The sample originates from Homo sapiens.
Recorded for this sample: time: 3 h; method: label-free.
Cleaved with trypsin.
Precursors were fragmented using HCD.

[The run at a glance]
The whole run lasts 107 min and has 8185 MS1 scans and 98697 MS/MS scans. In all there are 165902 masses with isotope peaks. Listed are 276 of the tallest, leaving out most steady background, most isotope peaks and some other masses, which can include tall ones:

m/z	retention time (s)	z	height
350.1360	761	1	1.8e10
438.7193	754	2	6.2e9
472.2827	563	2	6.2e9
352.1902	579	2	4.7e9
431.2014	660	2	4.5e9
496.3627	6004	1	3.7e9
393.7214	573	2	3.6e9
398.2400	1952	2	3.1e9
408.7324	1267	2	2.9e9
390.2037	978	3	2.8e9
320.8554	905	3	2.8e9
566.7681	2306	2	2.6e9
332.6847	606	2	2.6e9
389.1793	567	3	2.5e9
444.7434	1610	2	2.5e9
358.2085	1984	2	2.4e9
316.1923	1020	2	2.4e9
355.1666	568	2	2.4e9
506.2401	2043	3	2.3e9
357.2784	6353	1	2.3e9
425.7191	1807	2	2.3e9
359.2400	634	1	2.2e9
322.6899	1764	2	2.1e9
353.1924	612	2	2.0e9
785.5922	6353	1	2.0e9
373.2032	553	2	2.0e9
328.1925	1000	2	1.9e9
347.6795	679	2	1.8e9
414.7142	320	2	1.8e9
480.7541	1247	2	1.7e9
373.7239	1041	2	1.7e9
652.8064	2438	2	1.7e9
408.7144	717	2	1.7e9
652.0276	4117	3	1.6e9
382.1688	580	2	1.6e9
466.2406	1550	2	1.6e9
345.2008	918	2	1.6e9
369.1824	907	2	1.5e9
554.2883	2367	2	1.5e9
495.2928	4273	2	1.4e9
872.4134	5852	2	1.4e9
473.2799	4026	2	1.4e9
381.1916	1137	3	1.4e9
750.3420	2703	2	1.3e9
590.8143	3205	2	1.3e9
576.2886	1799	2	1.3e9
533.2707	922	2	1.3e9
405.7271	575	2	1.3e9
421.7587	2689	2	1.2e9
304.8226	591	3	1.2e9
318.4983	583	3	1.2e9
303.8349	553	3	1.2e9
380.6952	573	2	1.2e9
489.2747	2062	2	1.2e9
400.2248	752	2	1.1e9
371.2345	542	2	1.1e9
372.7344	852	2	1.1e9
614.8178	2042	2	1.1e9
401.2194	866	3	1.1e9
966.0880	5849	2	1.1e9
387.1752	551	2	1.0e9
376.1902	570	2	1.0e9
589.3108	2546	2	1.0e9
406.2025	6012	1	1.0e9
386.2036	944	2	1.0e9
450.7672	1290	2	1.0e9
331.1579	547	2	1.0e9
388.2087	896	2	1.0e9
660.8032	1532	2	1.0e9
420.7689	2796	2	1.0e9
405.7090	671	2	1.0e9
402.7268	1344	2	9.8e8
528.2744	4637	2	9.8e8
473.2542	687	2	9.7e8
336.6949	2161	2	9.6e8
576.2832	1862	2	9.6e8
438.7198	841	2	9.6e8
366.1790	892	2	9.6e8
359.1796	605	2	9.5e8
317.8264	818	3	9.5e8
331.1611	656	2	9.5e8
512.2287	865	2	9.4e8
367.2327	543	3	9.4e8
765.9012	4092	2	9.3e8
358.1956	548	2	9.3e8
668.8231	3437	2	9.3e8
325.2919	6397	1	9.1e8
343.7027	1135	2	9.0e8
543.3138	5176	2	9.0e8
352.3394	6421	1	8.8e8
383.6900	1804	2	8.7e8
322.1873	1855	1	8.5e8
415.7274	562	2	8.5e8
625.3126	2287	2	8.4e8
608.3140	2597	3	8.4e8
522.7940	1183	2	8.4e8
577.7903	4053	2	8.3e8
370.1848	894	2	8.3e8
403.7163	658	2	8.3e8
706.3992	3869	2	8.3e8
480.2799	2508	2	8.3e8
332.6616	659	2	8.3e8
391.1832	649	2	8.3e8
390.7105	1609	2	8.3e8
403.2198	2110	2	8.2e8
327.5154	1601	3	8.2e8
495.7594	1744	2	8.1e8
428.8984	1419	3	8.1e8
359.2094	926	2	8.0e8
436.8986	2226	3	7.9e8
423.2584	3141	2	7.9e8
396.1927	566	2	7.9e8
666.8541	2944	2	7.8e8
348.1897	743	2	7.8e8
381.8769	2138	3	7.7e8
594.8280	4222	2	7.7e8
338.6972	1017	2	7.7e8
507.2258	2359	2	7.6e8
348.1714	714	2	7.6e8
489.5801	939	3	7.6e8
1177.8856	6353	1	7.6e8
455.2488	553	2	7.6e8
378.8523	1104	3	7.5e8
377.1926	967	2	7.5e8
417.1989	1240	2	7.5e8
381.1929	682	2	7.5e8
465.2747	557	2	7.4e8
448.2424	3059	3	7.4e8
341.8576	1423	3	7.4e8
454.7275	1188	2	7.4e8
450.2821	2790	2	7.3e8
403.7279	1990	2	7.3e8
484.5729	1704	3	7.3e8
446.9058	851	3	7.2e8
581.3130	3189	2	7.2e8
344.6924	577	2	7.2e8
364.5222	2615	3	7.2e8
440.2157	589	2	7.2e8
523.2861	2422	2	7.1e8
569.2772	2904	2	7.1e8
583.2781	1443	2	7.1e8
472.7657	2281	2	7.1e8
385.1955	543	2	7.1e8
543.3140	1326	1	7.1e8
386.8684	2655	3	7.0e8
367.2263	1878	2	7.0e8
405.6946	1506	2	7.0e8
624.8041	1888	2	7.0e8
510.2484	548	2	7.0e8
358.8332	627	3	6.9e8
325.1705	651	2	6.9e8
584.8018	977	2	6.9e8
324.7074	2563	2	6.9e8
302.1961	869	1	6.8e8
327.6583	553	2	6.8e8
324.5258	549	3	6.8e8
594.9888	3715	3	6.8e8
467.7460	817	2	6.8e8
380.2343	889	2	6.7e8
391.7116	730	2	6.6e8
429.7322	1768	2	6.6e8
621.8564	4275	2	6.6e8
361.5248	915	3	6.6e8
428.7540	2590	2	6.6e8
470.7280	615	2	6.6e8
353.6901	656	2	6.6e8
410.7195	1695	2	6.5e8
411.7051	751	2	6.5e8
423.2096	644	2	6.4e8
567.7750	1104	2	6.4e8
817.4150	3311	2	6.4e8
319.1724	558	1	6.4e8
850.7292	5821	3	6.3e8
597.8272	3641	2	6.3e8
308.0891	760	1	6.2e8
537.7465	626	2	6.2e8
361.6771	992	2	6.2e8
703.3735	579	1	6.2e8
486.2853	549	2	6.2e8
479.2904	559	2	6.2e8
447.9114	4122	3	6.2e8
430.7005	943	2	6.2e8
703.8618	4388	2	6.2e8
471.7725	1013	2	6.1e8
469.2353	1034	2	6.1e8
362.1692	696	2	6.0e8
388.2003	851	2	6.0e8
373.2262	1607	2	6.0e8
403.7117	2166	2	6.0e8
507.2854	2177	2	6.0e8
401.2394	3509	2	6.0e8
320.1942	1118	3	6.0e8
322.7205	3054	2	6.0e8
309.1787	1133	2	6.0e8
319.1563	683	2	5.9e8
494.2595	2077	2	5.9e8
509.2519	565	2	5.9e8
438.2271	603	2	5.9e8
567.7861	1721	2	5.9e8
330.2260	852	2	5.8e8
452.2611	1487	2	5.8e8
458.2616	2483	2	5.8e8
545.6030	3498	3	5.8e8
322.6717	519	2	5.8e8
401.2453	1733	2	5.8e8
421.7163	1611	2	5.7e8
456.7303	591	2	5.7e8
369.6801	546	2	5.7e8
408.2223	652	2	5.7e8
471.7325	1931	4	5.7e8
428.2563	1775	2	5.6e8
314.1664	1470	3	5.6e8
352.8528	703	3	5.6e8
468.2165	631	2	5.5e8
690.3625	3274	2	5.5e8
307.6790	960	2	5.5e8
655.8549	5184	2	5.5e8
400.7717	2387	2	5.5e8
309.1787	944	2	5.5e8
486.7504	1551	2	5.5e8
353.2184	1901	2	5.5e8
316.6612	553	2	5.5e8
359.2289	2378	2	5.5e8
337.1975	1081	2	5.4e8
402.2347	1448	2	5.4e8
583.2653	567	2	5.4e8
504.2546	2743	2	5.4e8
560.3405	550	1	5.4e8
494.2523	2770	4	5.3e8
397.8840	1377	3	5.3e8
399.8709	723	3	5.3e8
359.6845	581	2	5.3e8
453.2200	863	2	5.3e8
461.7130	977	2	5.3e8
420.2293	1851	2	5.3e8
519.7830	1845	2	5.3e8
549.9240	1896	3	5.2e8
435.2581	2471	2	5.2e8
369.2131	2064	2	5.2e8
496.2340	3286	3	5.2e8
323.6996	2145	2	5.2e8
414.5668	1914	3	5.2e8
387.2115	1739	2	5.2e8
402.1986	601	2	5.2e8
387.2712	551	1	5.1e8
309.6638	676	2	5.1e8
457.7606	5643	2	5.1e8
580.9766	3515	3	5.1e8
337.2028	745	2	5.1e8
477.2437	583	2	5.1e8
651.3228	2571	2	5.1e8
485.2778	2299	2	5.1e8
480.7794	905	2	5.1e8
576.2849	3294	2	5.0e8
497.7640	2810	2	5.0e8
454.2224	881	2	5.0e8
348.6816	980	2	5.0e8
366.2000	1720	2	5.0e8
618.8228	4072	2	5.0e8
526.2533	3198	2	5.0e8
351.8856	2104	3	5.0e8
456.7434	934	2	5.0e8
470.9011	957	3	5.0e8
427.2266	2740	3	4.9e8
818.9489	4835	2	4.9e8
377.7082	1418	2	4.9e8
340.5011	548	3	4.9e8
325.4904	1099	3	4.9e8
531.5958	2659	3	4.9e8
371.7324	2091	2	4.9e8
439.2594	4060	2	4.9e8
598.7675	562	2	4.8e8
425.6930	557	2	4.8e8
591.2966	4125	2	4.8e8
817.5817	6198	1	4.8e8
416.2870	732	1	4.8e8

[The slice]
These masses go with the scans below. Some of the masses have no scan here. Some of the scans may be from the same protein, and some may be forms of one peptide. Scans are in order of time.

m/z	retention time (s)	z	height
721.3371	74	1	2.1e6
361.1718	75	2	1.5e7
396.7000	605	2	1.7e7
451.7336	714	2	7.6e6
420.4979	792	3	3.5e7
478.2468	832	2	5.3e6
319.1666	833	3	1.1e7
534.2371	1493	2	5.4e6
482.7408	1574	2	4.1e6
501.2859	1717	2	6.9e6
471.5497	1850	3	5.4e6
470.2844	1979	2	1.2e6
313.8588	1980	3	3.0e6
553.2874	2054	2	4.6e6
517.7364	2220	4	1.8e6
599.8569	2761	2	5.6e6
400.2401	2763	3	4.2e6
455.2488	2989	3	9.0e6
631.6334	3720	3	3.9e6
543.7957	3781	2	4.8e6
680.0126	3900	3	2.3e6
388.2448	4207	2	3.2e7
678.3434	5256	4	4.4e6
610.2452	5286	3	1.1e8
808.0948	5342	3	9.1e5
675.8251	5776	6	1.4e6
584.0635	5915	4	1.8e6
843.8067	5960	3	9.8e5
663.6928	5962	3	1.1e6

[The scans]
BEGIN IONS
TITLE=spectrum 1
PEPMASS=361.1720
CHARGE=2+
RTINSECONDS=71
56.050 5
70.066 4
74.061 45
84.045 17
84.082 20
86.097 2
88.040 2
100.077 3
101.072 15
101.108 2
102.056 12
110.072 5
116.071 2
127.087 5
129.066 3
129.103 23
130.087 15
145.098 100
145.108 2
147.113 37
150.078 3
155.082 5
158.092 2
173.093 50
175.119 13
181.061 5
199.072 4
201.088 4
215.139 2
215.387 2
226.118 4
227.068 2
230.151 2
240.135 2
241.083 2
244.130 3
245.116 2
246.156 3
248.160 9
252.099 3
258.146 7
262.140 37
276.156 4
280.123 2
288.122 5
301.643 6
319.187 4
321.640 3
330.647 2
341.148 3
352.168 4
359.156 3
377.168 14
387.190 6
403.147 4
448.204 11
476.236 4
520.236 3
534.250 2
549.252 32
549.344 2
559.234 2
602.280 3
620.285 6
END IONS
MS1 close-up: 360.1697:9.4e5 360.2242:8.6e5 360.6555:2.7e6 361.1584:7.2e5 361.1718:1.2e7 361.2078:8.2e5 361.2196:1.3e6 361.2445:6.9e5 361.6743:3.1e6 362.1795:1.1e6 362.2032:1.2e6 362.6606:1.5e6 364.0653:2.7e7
Fragment annotation: y1 = 147.11, y2 = 262.14, y3 = 377.17, y4 = 448.20, y5 = 549.25, y6 = 620.29, b2 = 173.09, y1-H2O = 129.10, y1-NH3 = 130.09, y2-H2O = 244.13, y2-NH3 = 245.12, y3-H2O = 359.16, y6-H2O = 602.28, y6-H2O++ = 301.64, b2-H2O = 155.08, a1 = 74.06, a2 = 145.10, precursor-H2O++ = 352.17, int. TAD = 288.12, int. TADD = 403.15, imm K-NH3 = 84.08, imm D = 88.04, imm K = 101.11
Proposed peptide: TATADDK (confidence 99%)

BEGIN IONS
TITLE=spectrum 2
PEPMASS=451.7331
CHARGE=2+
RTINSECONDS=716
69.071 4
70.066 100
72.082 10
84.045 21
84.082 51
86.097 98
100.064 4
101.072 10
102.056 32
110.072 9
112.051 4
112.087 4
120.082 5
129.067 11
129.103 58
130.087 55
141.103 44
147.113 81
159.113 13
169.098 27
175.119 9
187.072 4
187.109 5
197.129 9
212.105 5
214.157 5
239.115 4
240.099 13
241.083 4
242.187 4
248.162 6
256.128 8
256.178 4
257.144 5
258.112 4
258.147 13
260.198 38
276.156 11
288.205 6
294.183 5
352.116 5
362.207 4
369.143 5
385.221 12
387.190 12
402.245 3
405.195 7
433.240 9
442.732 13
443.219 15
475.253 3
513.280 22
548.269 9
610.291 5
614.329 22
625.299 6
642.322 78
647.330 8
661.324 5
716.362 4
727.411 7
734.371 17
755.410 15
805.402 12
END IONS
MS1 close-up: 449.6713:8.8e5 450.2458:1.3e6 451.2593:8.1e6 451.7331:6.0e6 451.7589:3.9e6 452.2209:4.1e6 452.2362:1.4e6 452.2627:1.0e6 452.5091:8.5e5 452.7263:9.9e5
Fragment annotation: y1 = 147.11, y2 = 248.16, y3 = 362.21, y4 = 433.24, y5 = 548.27, y6 = 647.33, y7 = 734.37, y8 = 805.40, b2 = 169.10, b3 = 256.13, y1-H2O = 129.10, y1-NH3 = 130.09, y7-H2O = 716.36, a2 = 141.10, precursor-H2O++ = 442.73, precursor-NH3++ = 443.22, int. ASV = 258.15, imm P = 70.07, imm V = 72.08, imm K-NH3 = 84.08
Proposed peptide: PASVDANTK (confidence 99%)

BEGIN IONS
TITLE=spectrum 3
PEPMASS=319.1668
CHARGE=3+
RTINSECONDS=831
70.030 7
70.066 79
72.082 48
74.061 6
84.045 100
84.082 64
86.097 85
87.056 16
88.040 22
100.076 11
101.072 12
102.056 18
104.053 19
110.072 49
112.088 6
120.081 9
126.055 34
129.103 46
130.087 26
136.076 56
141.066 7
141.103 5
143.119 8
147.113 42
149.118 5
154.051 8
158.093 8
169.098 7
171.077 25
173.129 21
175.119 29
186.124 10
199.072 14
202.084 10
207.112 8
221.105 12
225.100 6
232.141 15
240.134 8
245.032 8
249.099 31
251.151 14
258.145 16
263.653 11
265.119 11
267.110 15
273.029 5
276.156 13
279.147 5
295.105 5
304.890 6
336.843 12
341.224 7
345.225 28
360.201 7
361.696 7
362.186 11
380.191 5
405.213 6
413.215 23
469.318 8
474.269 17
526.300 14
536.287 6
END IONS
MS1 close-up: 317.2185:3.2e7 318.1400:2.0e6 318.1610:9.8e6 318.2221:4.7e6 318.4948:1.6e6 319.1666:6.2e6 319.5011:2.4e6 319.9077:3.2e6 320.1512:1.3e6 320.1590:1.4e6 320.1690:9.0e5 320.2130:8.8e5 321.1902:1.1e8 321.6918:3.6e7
Fragment annotation: y1 = 147.11, y1++ = 74.06, y2 = 276.16, y3 = 413.22, y3++ = 207.11, y4 = 526.30, y4++ = 263.65, y1-H2O = 129.10, y1-NH3 = 130.09, y2-H2O = 258.15, y6-NH3++ = 361.70, y7-NH3++ = 405.21, b2-H2O = 199.07, a1 = 102.06, int. LHE-H2O = 362.19, int. LHE = 380.19, imm V = 72.08, imm E-H2O = 84.05, imm K-NH3 = 84.08, imm L/I = 86.10, imm N = 87.06, imm H = 110.07
Proposed peptide: ESNVLHEK (confidence 98%)

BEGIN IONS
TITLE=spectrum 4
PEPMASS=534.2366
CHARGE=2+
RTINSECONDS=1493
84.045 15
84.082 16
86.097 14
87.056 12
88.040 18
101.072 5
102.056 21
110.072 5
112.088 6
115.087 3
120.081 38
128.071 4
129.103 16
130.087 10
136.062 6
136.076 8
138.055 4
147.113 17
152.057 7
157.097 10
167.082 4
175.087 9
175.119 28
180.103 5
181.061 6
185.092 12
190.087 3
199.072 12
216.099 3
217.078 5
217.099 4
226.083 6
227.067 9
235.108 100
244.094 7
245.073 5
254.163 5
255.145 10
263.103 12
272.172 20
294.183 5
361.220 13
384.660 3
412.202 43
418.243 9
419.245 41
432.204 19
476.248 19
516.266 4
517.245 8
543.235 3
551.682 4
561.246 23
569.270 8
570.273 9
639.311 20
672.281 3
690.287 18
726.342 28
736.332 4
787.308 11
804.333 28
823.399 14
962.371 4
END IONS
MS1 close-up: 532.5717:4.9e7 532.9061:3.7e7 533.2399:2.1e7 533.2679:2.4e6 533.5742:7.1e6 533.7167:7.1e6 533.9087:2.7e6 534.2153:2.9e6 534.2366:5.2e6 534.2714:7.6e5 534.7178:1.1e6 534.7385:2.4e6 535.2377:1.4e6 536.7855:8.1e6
Fragment annotation: y1 = 175.12, y3 = 361.22, y4 = 476.25, y5 = 639.31, y6 = 726.34, y7 = 823.40, y7++ = 412.20, b2-H2O = 227.07, a1 = 102.06, imm E-H2O = 84.05, imm D = 88.04, imm R-NH3 = 112.09, imm Y = 136.08
Proposed peptide: EDPSYDSVR (confidence 99%)

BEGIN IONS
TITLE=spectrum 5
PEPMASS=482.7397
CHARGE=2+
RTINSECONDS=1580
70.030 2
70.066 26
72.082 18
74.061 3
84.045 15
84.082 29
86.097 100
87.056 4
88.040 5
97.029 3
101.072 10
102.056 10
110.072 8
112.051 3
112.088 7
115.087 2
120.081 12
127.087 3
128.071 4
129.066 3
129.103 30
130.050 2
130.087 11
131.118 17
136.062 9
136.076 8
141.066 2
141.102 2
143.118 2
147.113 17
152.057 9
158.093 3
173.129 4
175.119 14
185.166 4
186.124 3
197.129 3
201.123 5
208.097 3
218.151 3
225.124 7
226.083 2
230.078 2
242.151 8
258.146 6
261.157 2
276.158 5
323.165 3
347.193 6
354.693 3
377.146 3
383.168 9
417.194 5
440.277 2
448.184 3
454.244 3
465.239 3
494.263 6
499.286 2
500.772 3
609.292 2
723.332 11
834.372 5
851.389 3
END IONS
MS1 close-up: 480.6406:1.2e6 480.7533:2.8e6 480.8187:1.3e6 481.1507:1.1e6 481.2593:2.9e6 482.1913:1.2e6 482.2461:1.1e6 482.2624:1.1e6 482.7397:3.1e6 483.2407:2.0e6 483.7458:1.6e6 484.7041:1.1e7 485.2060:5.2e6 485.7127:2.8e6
Fragment annotation: y1 = 147.11, y2 = 276.16, y3 = 347.19, y4 = 494.26, y5 = 609.29, y6 = 723.33, y7 = 851.39, b2 = 242.15, y1-H2O = 129.10, y1-NH3 = 130.09, y2-H2O = 258.15, y7-NH3 = 834.37, y7-H2O++ = 417.19, b2-NH3 = 225.12, int. NDF = 377.15, int. NDFA = 448.18, imm E-H2O = 84.05, imm K-NH3 = 84.08, imm L/I = 86.10, imm N = 87.06, imm D = 88.04, imm Q = 101.07, imm E = 102.06, imm F = 120.08
Proposed peptide: LQNDFAEK (confidence 99%)

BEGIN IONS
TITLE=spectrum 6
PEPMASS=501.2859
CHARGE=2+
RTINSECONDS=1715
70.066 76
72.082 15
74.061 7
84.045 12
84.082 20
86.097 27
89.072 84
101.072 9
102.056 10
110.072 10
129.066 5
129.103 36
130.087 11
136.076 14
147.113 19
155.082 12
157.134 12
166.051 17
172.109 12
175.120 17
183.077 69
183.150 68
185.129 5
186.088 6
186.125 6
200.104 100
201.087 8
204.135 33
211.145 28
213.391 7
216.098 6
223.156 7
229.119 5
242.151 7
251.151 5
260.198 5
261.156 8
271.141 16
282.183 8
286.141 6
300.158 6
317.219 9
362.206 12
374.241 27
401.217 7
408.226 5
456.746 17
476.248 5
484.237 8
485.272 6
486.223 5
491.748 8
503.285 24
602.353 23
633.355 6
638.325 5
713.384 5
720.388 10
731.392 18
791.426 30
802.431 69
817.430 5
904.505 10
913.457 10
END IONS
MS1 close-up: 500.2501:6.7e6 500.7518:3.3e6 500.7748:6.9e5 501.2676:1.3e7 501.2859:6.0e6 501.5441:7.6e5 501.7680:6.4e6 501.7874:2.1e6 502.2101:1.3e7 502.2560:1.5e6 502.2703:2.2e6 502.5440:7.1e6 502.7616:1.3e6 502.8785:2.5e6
Fragment annotation: y1 = 147.11, y3 = 362.21, y6 = 633.36, y7 = 720.39, y8 = 791.43, y9 = 904.51, b2 = 211.15, b3 = 282.18, y1-H2O = 129.10, y1-NH3 = 130.09, a2 = 183.15, imm P = 70.07, imm Q-NH3 = 84.05, imm K-NH3 = 84.08, imm L/I = 86.10, imm Q = 101.07
Proposed peptide: PLASASISQK (confidence 85%)

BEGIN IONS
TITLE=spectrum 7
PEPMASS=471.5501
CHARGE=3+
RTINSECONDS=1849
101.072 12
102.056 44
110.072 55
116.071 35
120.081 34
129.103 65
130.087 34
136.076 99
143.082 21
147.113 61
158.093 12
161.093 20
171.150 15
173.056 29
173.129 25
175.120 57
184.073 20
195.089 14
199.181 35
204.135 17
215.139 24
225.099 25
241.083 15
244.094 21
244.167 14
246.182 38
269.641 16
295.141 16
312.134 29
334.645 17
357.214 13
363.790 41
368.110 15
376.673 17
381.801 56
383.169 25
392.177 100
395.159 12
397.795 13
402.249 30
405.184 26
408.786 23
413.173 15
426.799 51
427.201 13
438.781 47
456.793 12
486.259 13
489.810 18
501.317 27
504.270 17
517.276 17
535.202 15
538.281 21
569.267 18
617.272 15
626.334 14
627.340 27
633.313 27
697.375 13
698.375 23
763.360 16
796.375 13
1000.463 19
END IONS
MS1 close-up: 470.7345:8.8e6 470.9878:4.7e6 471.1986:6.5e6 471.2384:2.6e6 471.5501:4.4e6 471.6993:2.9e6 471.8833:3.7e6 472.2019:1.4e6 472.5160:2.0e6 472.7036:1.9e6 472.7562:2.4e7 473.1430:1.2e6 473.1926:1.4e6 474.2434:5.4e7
Fragment annotation: y1 = 147.11, y2 = 246.18, y4 = 504.27, y5 = 633.31, y6 = 796.38, y8 = 1000.46, y9++ = 569.27, b4 = 413.17, b6 = 617.27, y1-H2O = 129.10, y1-NH3 = 130.09, y3-H2O = 357.21, y4-H2O = 486.26, a2 = 161.09, int. TSHG = 383.17, imm E = 102.06, imm H = 110.07, imm F = 120.08, imm Y = 136.08
Proposed peptide: STSHGFYEEEVK (confidence 99%)

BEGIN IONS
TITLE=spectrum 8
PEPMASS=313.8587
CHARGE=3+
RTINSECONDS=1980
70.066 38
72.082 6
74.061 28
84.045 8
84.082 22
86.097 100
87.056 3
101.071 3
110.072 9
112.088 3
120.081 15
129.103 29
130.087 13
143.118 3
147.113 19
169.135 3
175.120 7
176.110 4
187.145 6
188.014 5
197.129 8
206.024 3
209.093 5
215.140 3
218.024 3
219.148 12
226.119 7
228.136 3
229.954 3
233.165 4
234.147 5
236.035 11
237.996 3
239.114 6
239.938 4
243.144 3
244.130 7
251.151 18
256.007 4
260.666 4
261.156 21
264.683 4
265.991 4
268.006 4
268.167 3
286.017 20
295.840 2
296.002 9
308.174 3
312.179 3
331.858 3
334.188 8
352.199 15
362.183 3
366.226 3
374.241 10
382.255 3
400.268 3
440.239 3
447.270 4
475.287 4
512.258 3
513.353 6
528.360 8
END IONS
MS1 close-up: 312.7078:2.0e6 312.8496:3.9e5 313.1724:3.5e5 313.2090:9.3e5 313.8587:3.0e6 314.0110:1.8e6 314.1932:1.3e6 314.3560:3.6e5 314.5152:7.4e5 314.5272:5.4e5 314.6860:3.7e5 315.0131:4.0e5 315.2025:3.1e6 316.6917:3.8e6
Fragment annotation: y1 = 147.11, y1++ = 74.06, y2 = 261.16, y3 = 374.24, y4 = 475.29, b2 = 251.15, b3 = 352.20, y1-H2O = 129.10, y1-NH3 = 130.09, y2-H2O = 243.14, y2-NH3 = 244.13, b3-H2O = 334.19, b4-H2O = 447.27, int. TL-CO = 187.15, int. TL-H2O = 197.13, int. TL = 215.14, int. LN = 228.14, int. HT = 239.11, imm K-NH3 = 84.08, imm L/I = 86.10, imm N = 87.06, imm H = 110.07
Proposed peptide: LHTLTLNK (confidence 99%)

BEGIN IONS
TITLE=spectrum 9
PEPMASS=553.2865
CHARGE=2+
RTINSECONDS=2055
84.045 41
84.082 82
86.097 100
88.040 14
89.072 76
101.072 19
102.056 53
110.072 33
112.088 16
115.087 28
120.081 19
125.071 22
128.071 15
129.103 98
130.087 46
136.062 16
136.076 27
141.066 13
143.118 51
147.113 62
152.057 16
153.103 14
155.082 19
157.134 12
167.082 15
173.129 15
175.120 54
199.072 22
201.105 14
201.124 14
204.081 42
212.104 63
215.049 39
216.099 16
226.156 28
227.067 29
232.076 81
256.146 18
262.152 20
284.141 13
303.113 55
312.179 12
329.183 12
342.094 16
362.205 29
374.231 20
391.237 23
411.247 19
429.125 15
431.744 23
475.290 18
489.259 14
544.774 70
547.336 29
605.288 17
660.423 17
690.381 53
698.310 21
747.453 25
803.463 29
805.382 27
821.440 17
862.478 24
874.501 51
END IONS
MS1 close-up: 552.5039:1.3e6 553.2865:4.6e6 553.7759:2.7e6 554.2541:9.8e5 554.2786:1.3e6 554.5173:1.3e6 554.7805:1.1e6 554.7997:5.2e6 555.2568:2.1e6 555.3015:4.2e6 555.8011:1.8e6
Fragment annotation: y1 = 147.11, y3 = 362.21, y4 = 475.29, y6 = 690.38, y7 = 803.46, y8 = 874.50, b2 = 232.08, b3 = 303.11, y1-H2O = 129.10, y1-NH3 = 130.09, a2 = 204.08, precursor-NH3++ = 544.77, int. LSQ = 329.18, imm Q-NH3 = 84.05, imm K-NH3 = 84.08, imm L/I = 86.10, imm Q = 101.07
Proposed peptide: AC[Carbamidomethyl]ALSQINTK (confidence 99%)

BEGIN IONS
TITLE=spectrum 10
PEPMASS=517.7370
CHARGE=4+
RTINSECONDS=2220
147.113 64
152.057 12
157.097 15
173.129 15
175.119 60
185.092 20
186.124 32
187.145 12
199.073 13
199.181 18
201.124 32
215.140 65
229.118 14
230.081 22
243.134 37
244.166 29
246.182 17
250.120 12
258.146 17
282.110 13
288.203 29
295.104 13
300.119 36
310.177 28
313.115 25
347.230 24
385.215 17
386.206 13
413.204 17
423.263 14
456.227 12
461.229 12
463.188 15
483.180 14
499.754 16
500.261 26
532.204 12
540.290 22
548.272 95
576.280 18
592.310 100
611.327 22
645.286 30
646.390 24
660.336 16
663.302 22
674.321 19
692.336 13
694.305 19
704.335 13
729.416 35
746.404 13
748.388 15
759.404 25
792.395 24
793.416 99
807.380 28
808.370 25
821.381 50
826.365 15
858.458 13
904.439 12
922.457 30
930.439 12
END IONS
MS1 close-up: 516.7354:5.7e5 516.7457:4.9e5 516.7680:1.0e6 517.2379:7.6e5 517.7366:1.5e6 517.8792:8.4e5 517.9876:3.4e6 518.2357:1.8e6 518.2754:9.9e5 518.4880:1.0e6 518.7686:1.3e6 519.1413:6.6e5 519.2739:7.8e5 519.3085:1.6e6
Fragment annotation: y1 = 147.11, y4 = 540.29, y5 = 611.33, y6 = 748.39, y7++ = 456.23, y9++ = 548.27, b4 = 463.19, b6 = 663.30, b7 = 826.37, y2-NH3 = 258.15, y3-NH3 = 386.21, b6-H2O = 645.29, int. PSD-H2O = 282.11, int. PSD = 300.12, int. PSDI = 413.20
Proposed peptide: YPSDISYM[Oxidation]PSYHAHQQK (confidence 98%)

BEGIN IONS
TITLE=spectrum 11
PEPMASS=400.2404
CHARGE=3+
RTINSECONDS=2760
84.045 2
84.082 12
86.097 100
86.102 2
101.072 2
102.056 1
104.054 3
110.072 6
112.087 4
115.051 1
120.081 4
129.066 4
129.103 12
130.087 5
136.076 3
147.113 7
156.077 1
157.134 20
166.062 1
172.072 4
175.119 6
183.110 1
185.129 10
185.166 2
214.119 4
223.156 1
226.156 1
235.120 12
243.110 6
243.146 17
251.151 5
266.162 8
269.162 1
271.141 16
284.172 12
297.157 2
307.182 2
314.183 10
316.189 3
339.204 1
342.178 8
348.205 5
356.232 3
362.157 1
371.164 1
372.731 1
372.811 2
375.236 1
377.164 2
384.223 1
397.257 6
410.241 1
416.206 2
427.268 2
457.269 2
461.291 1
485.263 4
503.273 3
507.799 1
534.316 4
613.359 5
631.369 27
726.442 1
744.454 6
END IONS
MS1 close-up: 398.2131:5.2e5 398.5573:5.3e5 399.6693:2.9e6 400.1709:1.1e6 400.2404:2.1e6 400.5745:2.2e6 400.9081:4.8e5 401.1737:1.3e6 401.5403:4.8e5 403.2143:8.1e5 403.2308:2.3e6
Fragment annotation: y1 = 147.11, y2 = 284.17, y8++ = 507.80, b2 = 185.13, y1-H2O = 129.10, y1-NH3 = 130.09, y2-H2O = 266.16, y9-H2O++ = 534.32, a2 = 157.13, int. AG-CO = 101.07, int. AG = 129.07, imm E-H2O = 84.05, imm K-NH3 = 84.08, imm L/I = 86.10, imm E = 102.06, imm H = 110.07, imm R-NH3 = 112.09, imm F = 120.08
Proposed peptide: LAGKELRFHK (confidence 85%)

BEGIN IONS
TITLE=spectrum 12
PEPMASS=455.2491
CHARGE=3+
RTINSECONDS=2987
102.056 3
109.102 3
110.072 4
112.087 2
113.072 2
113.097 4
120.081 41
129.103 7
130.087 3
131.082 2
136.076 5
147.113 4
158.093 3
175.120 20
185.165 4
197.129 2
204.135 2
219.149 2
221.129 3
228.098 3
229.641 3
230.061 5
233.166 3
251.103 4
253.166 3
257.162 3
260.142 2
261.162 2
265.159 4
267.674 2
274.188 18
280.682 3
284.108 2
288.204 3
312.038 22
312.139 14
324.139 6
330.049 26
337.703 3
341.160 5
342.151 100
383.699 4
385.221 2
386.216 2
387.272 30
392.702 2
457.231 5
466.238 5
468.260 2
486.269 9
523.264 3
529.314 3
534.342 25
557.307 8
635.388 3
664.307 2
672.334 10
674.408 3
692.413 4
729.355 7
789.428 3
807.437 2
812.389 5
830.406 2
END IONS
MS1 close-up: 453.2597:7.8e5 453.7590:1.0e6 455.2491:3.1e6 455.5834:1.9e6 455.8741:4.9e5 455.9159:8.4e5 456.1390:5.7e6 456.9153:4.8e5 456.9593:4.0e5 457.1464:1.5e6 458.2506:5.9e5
Fragment annotation: y1 = 175.12, y2 = 274.19, y3 = 387.27, y4 = 534.34, y4++ = 267.67, y5 = 635.39, y6 = 692.41, y7 = 807.44, b3 = 385.22, b4 = 486.27, b5 = 557.31, b6 = 672.33, b7 = 729.36, b8 = 830.41, y1-NH3 = 158.09, y2-NH3 = 257.16, y6-H2O++ = 337.70, y7-H2O = 789.43, b2-NH3 = 253.17, b4-H2O = 468.26, b8-H2O = 812.39, a5 = 529.31, int. FL-CO = 233.17, int. FL = 261.16, imm R-NH3 = 112.09, imm F = 120.08
Proposed peptide: LRDTADGTFLVR (confidence 99%)

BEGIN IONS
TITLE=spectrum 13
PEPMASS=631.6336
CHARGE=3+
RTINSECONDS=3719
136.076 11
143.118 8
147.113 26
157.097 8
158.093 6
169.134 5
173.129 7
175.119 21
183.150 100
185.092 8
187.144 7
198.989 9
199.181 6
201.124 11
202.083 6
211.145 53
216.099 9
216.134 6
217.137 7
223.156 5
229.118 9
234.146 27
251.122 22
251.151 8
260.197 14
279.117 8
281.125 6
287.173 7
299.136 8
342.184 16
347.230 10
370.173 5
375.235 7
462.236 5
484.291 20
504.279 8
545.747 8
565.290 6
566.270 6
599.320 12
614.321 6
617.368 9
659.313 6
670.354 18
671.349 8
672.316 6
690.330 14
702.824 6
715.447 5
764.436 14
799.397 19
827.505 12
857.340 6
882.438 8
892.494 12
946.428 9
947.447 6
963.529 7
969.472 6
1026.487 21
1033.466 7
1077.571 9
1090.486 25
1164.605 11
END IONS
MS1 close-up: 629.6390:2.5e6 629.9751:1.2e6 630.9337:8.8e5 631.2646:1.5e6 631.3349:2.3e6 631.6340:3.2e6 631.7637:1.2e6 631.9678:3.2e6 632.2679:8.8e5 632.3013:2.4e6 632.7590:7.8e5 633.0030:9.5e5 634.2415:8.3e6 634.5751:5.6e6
Fragment annotation: y1 = 147.11, y2 = 234.15, y3 = 347.23, y4 = 484.29, y5 = 599.32, y6 = 670.35, y7 = 799.40, y8 = 946.43, y9 = 1033.47, y10 = 1090.49, y10++ = 545.75, y13++ = 659.31, y14++ = 702.82, b2 = 211.15, b3 = 342.18, b7 = 690.33, y2-H2O = 216.13, y8-CH4SO = 882.44, y9-CH4SO = 969.47, y10-CH4SO = 1026.49, b7-H2O = 672.32, a2 = 183.15, int. IS-CO = 173.13, int. IS = 201.12, int. SGG = 202.08, int. HI-CO = 223.16, int. MF-CO = 251.12, int. HI = 251.15, int. MF = 279.12
Proposed peptide: PIMFSGGIGSM[Oxidation]EADHISK (confidence 99%)

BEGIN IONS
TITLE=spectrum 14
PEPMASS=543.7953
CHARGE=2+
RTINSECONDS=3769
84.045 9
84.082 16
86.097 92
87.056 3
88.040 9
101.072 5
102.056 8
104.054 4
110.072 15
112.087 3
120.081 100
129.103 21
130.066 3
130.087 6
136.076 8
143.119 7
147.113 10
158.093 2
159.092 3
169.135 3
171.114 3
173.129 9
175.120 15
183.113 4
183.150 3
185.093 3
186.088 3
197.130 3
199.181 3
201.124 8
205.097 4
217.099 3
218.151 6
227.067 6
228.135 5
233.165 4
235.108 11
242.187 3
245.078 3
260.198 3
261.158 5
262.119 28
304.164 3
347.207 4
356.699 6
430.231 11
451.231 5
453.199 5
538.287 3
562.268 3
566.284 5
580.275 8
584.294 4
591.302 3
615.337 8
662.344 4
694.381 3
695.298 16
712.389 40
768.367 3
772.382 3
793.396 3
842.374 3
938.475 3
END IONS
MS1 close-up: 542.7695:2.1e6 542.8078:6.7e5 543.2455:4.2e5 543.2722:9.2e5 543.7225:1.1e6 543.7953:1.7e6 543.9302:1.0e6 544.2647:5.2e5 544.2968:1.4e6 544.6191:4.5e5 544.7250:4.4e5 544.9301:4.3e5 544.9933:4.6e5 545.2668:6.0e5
Fragment annotation: y1 = 147.11, y2 = 260.20, y5 = 615.34, y6 = 712.39, y6++ = 356.70, b3 = 262.12, y1-H2O = 129.10, y1-NH3 = 130.09, y2-H2O = 242.19, y6-H2O = 694.38, a2 = 87.06, int. GF = 205.10, int. PPEE = 453.20, int. PPEEI = 566.28, imm E-H2O = 84.05, imm K-NH3 = 84.08, imm L/I = 86.10, imm E = 102.06, imm F = 120.08
Proposed peptide: GGFLPPEEIK (confidence 99%)

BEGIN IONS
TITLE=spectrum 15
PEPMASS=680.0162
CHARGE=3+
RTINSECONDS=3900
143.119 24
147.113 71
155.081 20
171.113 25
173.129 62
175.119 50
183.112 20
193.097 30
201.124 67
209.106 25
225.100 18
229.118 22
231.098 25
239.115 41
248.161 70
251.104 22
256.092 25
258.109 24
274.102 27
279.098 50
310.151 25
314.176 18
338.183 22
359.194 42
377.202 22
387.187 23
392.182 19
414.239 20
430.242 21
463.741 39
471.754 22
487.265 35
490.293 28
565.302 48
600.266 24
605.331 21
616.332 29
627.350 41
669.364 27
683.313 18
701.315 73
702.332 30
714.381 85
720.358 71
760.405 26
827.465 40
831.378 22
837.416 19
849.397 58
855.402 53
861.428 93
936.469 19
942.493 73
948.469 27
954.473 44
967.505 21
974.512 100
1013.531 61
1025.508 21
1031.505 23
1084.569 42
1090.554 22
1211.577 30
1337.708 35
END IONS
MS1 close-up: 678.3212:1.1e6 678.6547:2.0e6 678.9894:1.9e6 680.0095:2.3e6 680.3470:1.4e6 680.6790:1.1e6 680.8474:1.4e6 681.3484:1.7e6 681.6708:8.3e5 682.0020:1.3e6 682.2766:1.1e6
Fragment annotation: y1 = 147.11, y2 = 248.16, y3 = 377.20, y4 = 490.29, y5 = 627.35, y5++ = 314.18, y6 = 714.38, y7 = 827.47, y7++ = 414.24, y8 = 942.49, y8++ = 471.75, y9 = 1013.53, y10 = 1084.57, y13 = 1337.71, y13++ = 669.36, b2 = 279.10, b3 = 392.18, b8 = 855.40, b9 = 954.47, b10 = 1025.51, b12 = 1211.58, y3-H2O = 359.19, b6-H2O = 683.31, b9-H2O = 936.47, a2 = 251.10, int. VA-CO = 143.12, int. PG = 155.08, int. VA = 171.11, int. LS-CO = 173.13, int. LS-H2O = 183.11, int. LS = 201.12, int. AH = 209.11, int. SH = 225.10, int. DI = 229.12, int. ET = 231.10, int. HT = 239.12, int. AAD = 258.11, int. AHT = 310.15, int. LSH = 338.18, int. ADLS = 387.19
Proposed peptide: YDIAHTPGVAADLSHIETK (confidence 99%)

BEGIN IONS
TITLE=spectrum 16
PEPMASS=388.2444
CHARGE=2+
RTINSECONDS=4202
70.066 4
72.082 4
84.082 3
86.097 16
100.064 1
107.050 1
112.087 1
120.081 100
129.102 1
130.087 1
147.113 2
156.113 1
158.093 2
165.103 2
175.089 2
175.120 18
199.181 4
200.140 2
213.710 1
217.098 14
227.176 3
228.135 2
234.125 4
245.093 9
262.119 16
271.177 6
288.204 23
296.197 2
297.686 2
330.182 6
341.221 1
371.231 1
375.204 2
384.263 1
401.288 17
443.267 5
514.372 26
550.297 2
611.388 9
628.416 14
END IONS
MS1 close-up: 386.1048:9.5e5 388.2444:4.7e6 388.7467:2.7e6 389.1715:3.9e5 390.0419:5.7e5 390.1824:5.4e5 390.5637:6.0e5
Fragment annotation: no ion series assigned
Proposed peptide: unassigned

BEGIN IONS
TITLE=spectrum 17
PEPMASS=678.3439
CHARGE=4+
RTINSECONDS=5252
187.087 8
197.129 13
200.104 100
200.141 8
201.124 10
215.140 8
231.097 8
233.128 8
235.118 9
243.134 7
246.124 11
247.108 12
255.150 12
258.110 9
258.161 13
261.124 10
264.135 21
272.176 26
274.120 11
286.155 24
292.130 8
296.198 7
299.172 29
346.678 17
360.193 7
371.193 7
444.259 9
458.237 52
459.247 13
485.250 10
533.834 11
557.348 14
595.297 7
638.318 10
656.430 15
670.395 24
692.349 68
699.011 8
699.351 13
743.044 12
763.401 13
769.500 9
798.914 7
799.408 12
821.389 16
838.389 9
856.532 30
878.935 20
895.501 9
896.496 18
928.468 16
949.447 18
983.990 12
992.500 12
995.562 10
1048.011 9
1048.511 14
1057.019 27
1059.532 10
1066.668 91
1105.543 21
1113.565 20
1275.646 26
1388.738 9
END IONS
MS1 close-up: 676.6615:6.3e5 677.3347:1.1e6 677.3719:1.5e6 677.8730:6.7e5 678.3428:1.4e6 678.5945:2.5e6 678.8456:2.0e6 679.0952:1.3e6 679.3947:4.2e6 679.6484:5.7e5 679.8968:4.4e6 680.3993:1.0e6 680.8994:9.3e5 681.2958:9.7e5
Fragment annotation: y4 = 458.24, y5 = 595.30, y6 = 692.35, y6++ = 346.68, y7 = 821.39, y8 = 949.45, y9 = 1048.51, y10 = 1105.54, y12 = 1275.65, y13 = 1388.74, y14++ = 763.40, y15++ = 798.91, y16++ = 878.94, y17++ = 928.47, y18++ = 992.50, y19++ = 1057.02, y20++ = 1113.57, b2 = 200.10, b3 = 299.17, b4 = 485.25, y2-H2O = 286.16, y18-NH3++ = 983.99, y19-H2O++ = 1048.01, int. LE-CO = 215.14, int. PH = 235.12, int. LE = 243.13, int. EQ = 258.11, int. LEQ = 371.19
Proposed peptide: AQVWLEQVC[Carbamidomethyl]AHLGLGVQEPHPGER (confidence 99%)

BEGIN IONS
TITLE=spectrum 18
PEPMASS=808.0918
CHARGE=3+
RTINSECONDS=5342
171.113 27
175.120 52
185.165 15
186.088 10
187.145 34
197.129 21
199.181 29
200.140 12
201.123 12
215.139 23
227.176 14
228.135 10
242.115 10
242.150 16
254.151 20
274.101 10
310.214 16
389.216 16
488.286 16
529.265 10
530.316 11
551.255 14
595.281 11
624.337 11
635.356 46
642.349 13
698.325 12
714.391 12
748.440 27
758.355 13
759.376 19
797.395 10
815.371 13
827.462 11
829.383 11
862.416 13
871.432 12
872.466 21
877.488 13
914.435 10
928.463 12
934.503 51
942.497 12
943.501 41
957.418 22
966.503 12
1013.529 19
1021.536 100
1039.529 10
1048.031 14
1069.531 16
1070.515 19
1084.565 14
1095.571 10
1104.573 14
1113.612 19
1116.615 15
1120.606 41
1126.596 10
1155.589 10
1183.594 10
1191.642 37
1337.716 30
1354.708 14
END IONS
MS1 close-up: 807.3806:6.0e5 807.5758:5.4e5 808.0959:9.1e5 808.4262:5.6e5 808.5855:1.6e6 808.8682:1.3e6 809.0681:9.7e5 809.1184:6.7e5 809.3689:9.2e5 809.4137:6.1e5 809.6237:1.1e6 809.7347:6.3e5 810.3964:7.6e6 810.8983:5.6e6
Fragment annotation: y6 = 714.39, y7 = 827.46, y8 = 942.50, y9 = 1013.53, y10 = 1084.57, y13 = 1337.72, y18++ = 966.50, y19++ = 1048.03, y20++ = 1104.57, b2 = 215.14, y19-NH3++ = 1039.53, y20-H2O++ = 1095.57, b2-H2O = 197.13, b3-H2O = 310.21, a2 = 187.15, int. GVA = 228.14, int. VAA = 242.15, int. PGV = 254.15
Proposed peptide: LTLYDIAH[Carbamidomethyl]TPGVAADLSHIETK (confidence 35%)

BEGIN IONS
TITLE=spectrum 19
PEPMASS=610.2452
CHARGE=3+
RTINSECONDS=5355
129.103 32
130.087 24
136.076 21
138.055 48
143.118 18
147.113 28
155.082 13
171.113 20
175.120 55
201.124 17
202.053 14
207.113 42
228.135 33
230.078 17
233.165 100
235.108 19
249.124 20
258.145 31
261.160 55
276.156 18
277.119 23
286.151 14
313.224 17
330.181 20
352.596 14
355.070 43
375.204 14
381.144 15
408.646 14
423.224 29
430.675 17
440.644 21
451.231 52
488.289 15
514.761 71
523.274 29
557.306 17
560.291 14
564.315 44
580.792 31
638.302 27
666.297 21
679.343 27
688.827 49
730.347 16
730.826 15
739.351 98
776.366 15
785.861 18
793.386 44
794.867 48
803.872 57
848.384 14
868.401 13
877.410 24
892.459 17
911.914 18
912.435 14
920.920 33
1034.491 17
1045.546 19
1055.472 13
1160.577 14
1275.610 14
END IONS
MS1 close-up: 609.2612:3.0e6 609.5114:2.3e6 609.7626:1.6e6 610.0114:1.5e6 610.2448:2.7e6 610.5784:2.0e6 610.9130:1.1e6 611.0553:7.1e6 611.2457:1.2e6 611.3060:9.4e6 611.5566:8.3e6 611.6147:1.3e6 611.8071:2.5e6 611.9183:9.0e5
Fragment annotation: no ion series assigned
Proposed peptide: no peptide assigned

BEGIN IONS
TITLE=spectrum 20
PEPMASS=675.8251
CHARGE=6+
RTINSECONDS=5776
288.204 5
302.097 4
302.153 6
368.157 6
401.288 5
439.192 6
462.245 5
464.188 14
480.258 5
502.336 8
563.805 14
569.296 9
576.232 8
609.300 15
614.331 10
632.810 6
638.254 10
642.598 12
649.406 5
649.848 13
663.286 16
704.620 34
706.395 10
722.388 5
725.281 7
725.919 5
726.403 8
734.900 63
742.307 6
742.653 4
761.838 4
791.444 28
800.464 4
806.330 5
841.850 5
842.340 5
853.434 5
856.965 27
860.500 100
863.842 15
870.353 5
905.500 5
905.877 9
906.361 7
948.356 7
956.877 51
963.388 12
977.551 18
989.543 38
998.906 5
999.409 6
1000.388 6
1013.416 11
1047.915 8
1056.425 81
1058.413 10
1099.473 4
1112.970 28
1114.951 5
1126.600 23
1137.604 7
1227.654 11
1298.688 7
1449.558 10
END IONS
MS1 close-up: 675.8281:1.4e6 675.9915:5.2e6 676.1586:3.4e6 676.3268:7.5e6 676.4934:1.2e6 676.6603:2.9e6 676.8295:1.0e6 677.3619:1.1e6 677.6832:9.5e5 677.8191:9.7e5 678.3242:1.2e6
Fragment annotation: y2 = 288.20, y3 = 401.29, y4 = 502.34, y5 = 649.41, y7 = 860.50, y8 = 989.54, y9 = 1126.60, y9++ = 563.81, y10 = 1227.65, y10++ = 614.33, y11 = 1298.69, y11++ = 649.85, y12++ = 706.40, y13++ = 734.90, y14++ = 791.44, y15++ = 856.97, b6 = 663.29, b13++ = 761.84, b14++ = 841.85, b15++ = 870.35, b16++ = 905.88, b17++ = 963.39, b17+++ = 642.60, b18++ = 998.91, b19++ = 1056.43, b19+++ = 704.62, b20++ = 1112.97, b20+++ = 742.31, b19-NH3++ = 1047.92, int. DAD = 302.10, int. MLG = 302.15, int. THE = 368.16, int. ATHE = 439.19, int. PNHD = 464.19, b18++ isotope = 999.41
Proposed peptide: AQPNHDPNTHHC[Carbamidomethyl]LC[Carbamidomethyl]GADADLIMLGLATHEPNFTIIR (confidence 99%)

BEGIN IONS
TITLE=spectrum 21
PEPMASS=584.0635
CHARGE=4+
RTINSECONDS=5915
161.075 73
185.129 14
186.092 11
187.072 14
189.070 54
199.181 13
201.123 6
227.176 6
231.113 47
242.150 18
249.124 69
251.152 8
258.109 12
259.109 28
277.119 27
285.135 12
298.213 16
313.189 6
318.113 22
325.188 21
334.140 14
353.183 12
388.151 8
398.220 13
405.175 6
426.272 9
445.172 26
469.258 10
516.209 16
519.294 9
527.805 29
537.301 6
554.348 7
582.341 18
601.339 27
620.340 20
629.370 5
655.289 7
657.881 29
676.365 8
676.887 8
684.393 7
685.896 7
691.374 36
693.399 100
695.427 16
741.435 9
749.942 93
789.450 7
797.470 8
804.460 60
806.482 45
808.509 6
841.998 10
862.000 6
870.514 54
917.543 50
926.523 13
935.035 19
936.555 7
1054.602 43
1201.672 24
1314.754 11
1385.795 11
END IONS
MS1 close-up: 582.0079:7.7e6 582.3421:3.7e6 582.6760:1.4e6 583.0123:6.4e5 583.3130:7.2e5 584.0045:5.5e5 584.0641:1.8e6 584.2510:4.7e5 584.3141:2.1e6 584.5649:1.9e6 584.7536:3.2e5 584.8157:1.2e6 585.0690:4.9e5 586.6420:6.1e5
Fragment annotation: y4 = 519.29, y5 = 620.34, y6 = 691.37, y7 = 804.46, y8 = 917.54, y9 = 1054.60, y9++ = 527.81, y10 = 1201.67, y10++ = 601.34, y11 = 1314.75, y11++ = 657.88, y12 = 1385.80, y12++ = 693.40, y13++ = 749.94, y14++ = 806.48, y15++ = 842.00, y16++ = 870.51, y17++ = 935.04, b2 = 189.07, b3 = 318.11, y12-H2O++ = 684.39, y13-NH3++ = 741.44, y16-NH3++ = 862.00, y17-NH3++ = 926.52, a2 = 161.08, int. AI = 185.13, int. EG = 187.07, int. II-CO = 199.18, int. II = 227.18, int. GAI = 242.15, int. EF-CO = 249.12, int. HL = 251.15, int. EGA = 258.11, int. EF-H2O = 259.11, int. EF = 277.12, int. FH = 285.14, int. AII = 298.21, int. FEG = 334.14, int. LFH = 398.22, int. FEGA = 405.18, int. ALFH = 469.26
Proposed peptide: GMEFEGAIIALFHLLATRTDK (confidence 99%)

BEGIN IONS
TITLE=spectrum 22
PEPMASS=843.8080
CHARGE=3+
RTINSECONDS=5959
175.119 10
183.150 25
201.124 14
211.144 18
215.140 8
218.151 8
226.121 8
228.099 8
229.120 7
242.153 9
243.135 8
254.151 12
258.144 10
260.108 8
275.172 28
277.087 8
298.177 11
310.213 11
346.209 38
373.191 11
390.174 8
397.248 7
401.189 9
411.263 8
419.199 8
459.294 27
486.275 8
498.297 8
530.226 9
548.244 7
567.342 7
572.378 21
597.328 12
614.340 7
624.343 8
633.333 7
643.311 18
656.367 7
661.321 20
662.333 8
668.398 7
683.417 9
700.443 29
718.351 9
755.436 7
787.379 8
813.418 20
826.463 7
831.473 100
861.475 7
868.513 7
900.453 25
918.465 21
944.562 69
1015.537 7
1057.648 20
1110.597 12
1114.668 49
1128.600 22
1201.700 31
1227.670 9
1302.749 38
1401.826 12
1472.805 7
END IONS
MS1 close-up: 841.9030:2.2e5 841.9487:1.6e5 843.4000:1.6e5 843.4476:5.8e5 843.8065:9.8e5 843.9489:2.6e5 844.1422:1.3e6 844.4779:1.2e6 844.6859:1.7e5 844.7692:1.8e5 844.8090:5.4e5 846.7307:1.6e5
Fragment annotation: y2 = 218.15, y3 = 275.17, y4 = 346.21, y5 = 459.29, y6 = 572.38, y7 = 700.44, y8 = 831.47, y9 = 944.56, y10 = 1057.65, y11 = 1114.67, y12 = 1201.70, y13 = 1302.75, y14 = 1401.83, b4 = 419.20, b5 = 548.24, b6 = 661.32, b7 = 718.35, b9 = 918.47, b11 = 1128.60, b12 = 1227.67, y2-NH3 = 201.12, y3-NH3 = 258.14, y7-NH3 = 683.42, b3-H2O = 254.15, b4-H2O = 401.19, b5-H2O = 530.23, b6-CH4SO = 597.33, b6-H2O = 643.31, b8-H2O = 813.42, b9-H2O = 900.45, b11-H2O = 1110.60, a6 = 633.33, int. PI-CO = 183.15, int. PI = 211.14, int. TL = 215.14, int. QL = 242.15, int. EL = 243.14, int. MQ = 260.11, int. M[Oxidation]E = 277.09, int. ISP = 298.18, int. PIV = 310.21, int. IMQ = 373.19, int. LM[Oxidation]E = 390.17, int. SPIV = 397.25, int. ISPI = 411.26, int. LIMQ = 486.28, int. PIVTS = 498.30
Proposed peptide: GTLM[Oxidation]ELGISPIVTSGLIMQLLAGAK (confidence 99%)

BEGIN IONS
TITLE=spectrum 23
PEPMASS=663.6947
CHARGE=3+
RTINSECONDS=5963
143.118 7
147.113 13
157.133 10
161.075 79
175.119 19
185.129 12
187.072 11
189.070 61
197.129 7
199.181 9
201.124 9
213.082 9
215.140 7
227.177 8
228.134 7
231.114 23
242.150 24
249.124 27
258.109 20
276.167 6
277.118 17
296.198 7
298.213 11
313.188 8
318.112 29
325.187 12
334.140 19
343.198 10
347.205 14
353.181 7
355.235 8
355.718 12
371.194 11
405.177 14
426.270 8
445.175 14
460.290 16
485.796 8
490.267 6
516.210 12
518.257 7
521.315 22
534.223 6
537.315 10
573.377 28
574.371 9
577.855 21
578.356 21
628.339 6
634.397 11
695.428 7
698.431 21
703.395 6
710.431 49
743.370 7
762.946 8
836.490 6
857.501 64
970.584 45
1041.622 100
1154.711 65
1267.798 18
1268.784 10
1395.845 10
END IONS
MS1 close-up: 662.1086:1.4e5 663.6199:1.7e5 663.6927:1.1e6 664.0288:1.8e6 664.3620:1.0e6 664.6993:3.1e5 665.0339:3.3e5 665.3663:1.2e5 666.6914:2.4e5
Against scan 21, the neutral mass is about 344.16 Da lighter. Shared peaks include that scan's b2 and b3. Shifted by that mass, divided by the ion's charge: scan 21's y6 to 347.21 (y3 here), y7 to 460.29 (y4 here), y8 to 573.38 (y5 here), y9 to 710.43 (y6 here), y9++ to 355.72 (y6++ here).
Fragment annotation: y1 = 175.12, y2 = 276.17, y3 = 347.21, y4 = 460.29, y5 = 573.38, y6 = 710.43, y6++ = 355.72, y7 = 857.50, y8 = 970.58, y8++ = 485.80, y9 = 1041.62, y9++ = 521.32, y10 = 1154.71, y10++ = 577.86, y11 = 1267.80, y11++ = 634.40, y13 = 1395.85, y13++ = 698.43, y14++ = 762.95, y15++ = 836.49, b2 = 189.07, b3 = 318.11, a2 = 161.08, int. AI-CO = 157.13, int. AI = 185.13, int. EG = 187.07, int. II-CO = 199.18, int. II = 227.18, int. GAI = 242.15, int. EF-CO = 249.12, int. EGA = 258.11, int. EF = 277.12, int. AII = 298.21, int. FEG = 334.14, int. GAII = 355.24, int. EGAI = 371.19, int. FEGA = 405.18, y10++ isotope = 578.36
Proposed peptide: GMEFEGAIIALFHLLATR (confidence 99%)

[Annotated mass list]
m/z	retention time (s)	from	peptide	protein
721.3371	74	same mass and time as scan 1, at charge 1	TATADDK	BTF3 (or a close relative)
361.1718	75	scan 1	TATADDK	BTF3 (or a close relative)
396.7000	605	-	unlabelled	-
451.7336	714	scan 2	PASVDANTK	MED25
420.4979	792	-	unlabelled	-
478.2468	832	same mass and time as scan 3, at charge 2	ESNVLHEK	BPNT2
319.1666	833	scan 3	ESNVLHEK	BPNT2
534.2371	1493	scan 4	EDPSYDSVR	FLI1
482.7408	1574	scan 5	LQNDFAEK	CUX1
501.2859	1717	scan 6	PLASASISQK	PTPN23
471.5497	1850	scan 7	STSHGFYEEEVK	ECHDC1
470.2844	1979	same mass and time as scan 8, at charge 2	LHTLTLNK	LRMDA
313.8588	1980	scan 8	LHTLTLNK	LRMDA
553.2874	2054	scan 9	AC[Carbamidomethyl]ALSQINTK	CRYZL1
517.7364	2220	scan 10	YPSDISYM[Oxidation]PSYHAHQQK	FLI1
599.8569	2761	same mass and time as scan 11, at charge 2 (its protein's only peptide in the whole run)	LAGKELRFHK	LIX1L (rests on one peptide)
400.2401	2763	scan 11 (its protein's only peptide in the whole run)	LAGKELRFHK	LIX1L (rests on one peptide)
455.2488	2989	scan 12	LRDTADGTFLVR	PIK3R1
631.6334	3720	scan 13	PIMFSGGIGSM[Oxidation]EADHISK	PFAS
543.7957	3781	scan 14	GGFLPPEEIK	XRN2
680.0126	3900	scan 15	YDIAHTPGVAADLSHIETK	MDH2
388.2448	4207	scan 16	unlabelled	-
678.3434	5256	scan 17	AQVWLEQVC[Carbamidomethyl]AHLGLGVQEPHPGER	NAPRT
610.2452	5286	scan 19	unlabelled	-
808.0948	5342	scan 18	LTLYDIAH[Carbamidomethyl]TPGVAADLSHIETK (only a guess)	MDH2, if the peptide is right
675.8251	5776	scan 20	AQPNHDPNTHHC[Carbamidomethyl]LC[Carbamidomethyl]GADADLIMLGLATHEPNFTIIR	XRN2
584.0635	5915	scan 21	GMEFEGAIIALFHLLATRTDK	SEC61A1
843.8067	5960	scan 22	GTLM[Oxidation]ELGISPIVTSGLIMQLLAGAK	SEC61A1 (or a close relative)
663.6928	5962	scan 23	GMEFEGAIIALFHLLATR	SEC61A1

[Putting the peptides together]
- Scans 4 and 10: 2 peptides of Friend leukemia integration 1 transcription factor (FLI1, Q01543). These scans cover residues 218-226 and 381-397 of its 452 residues.
- Scans 14 and 20: 2 peptides of 5'-3' exoribonuclease 2 (XRN2, Q9H0D6). These scans cover residues 143-152 and 217-252 of its 950 residues.
- Scans 21, 22 and 23: 3 peptides of Protein transport protein Sec61 subunit alpha isoform 1 (SEC61A1, P61619). These scans cover residues 74-98 and 206-226 of its 476 residues. 1 of the peptides could also come from a close relative.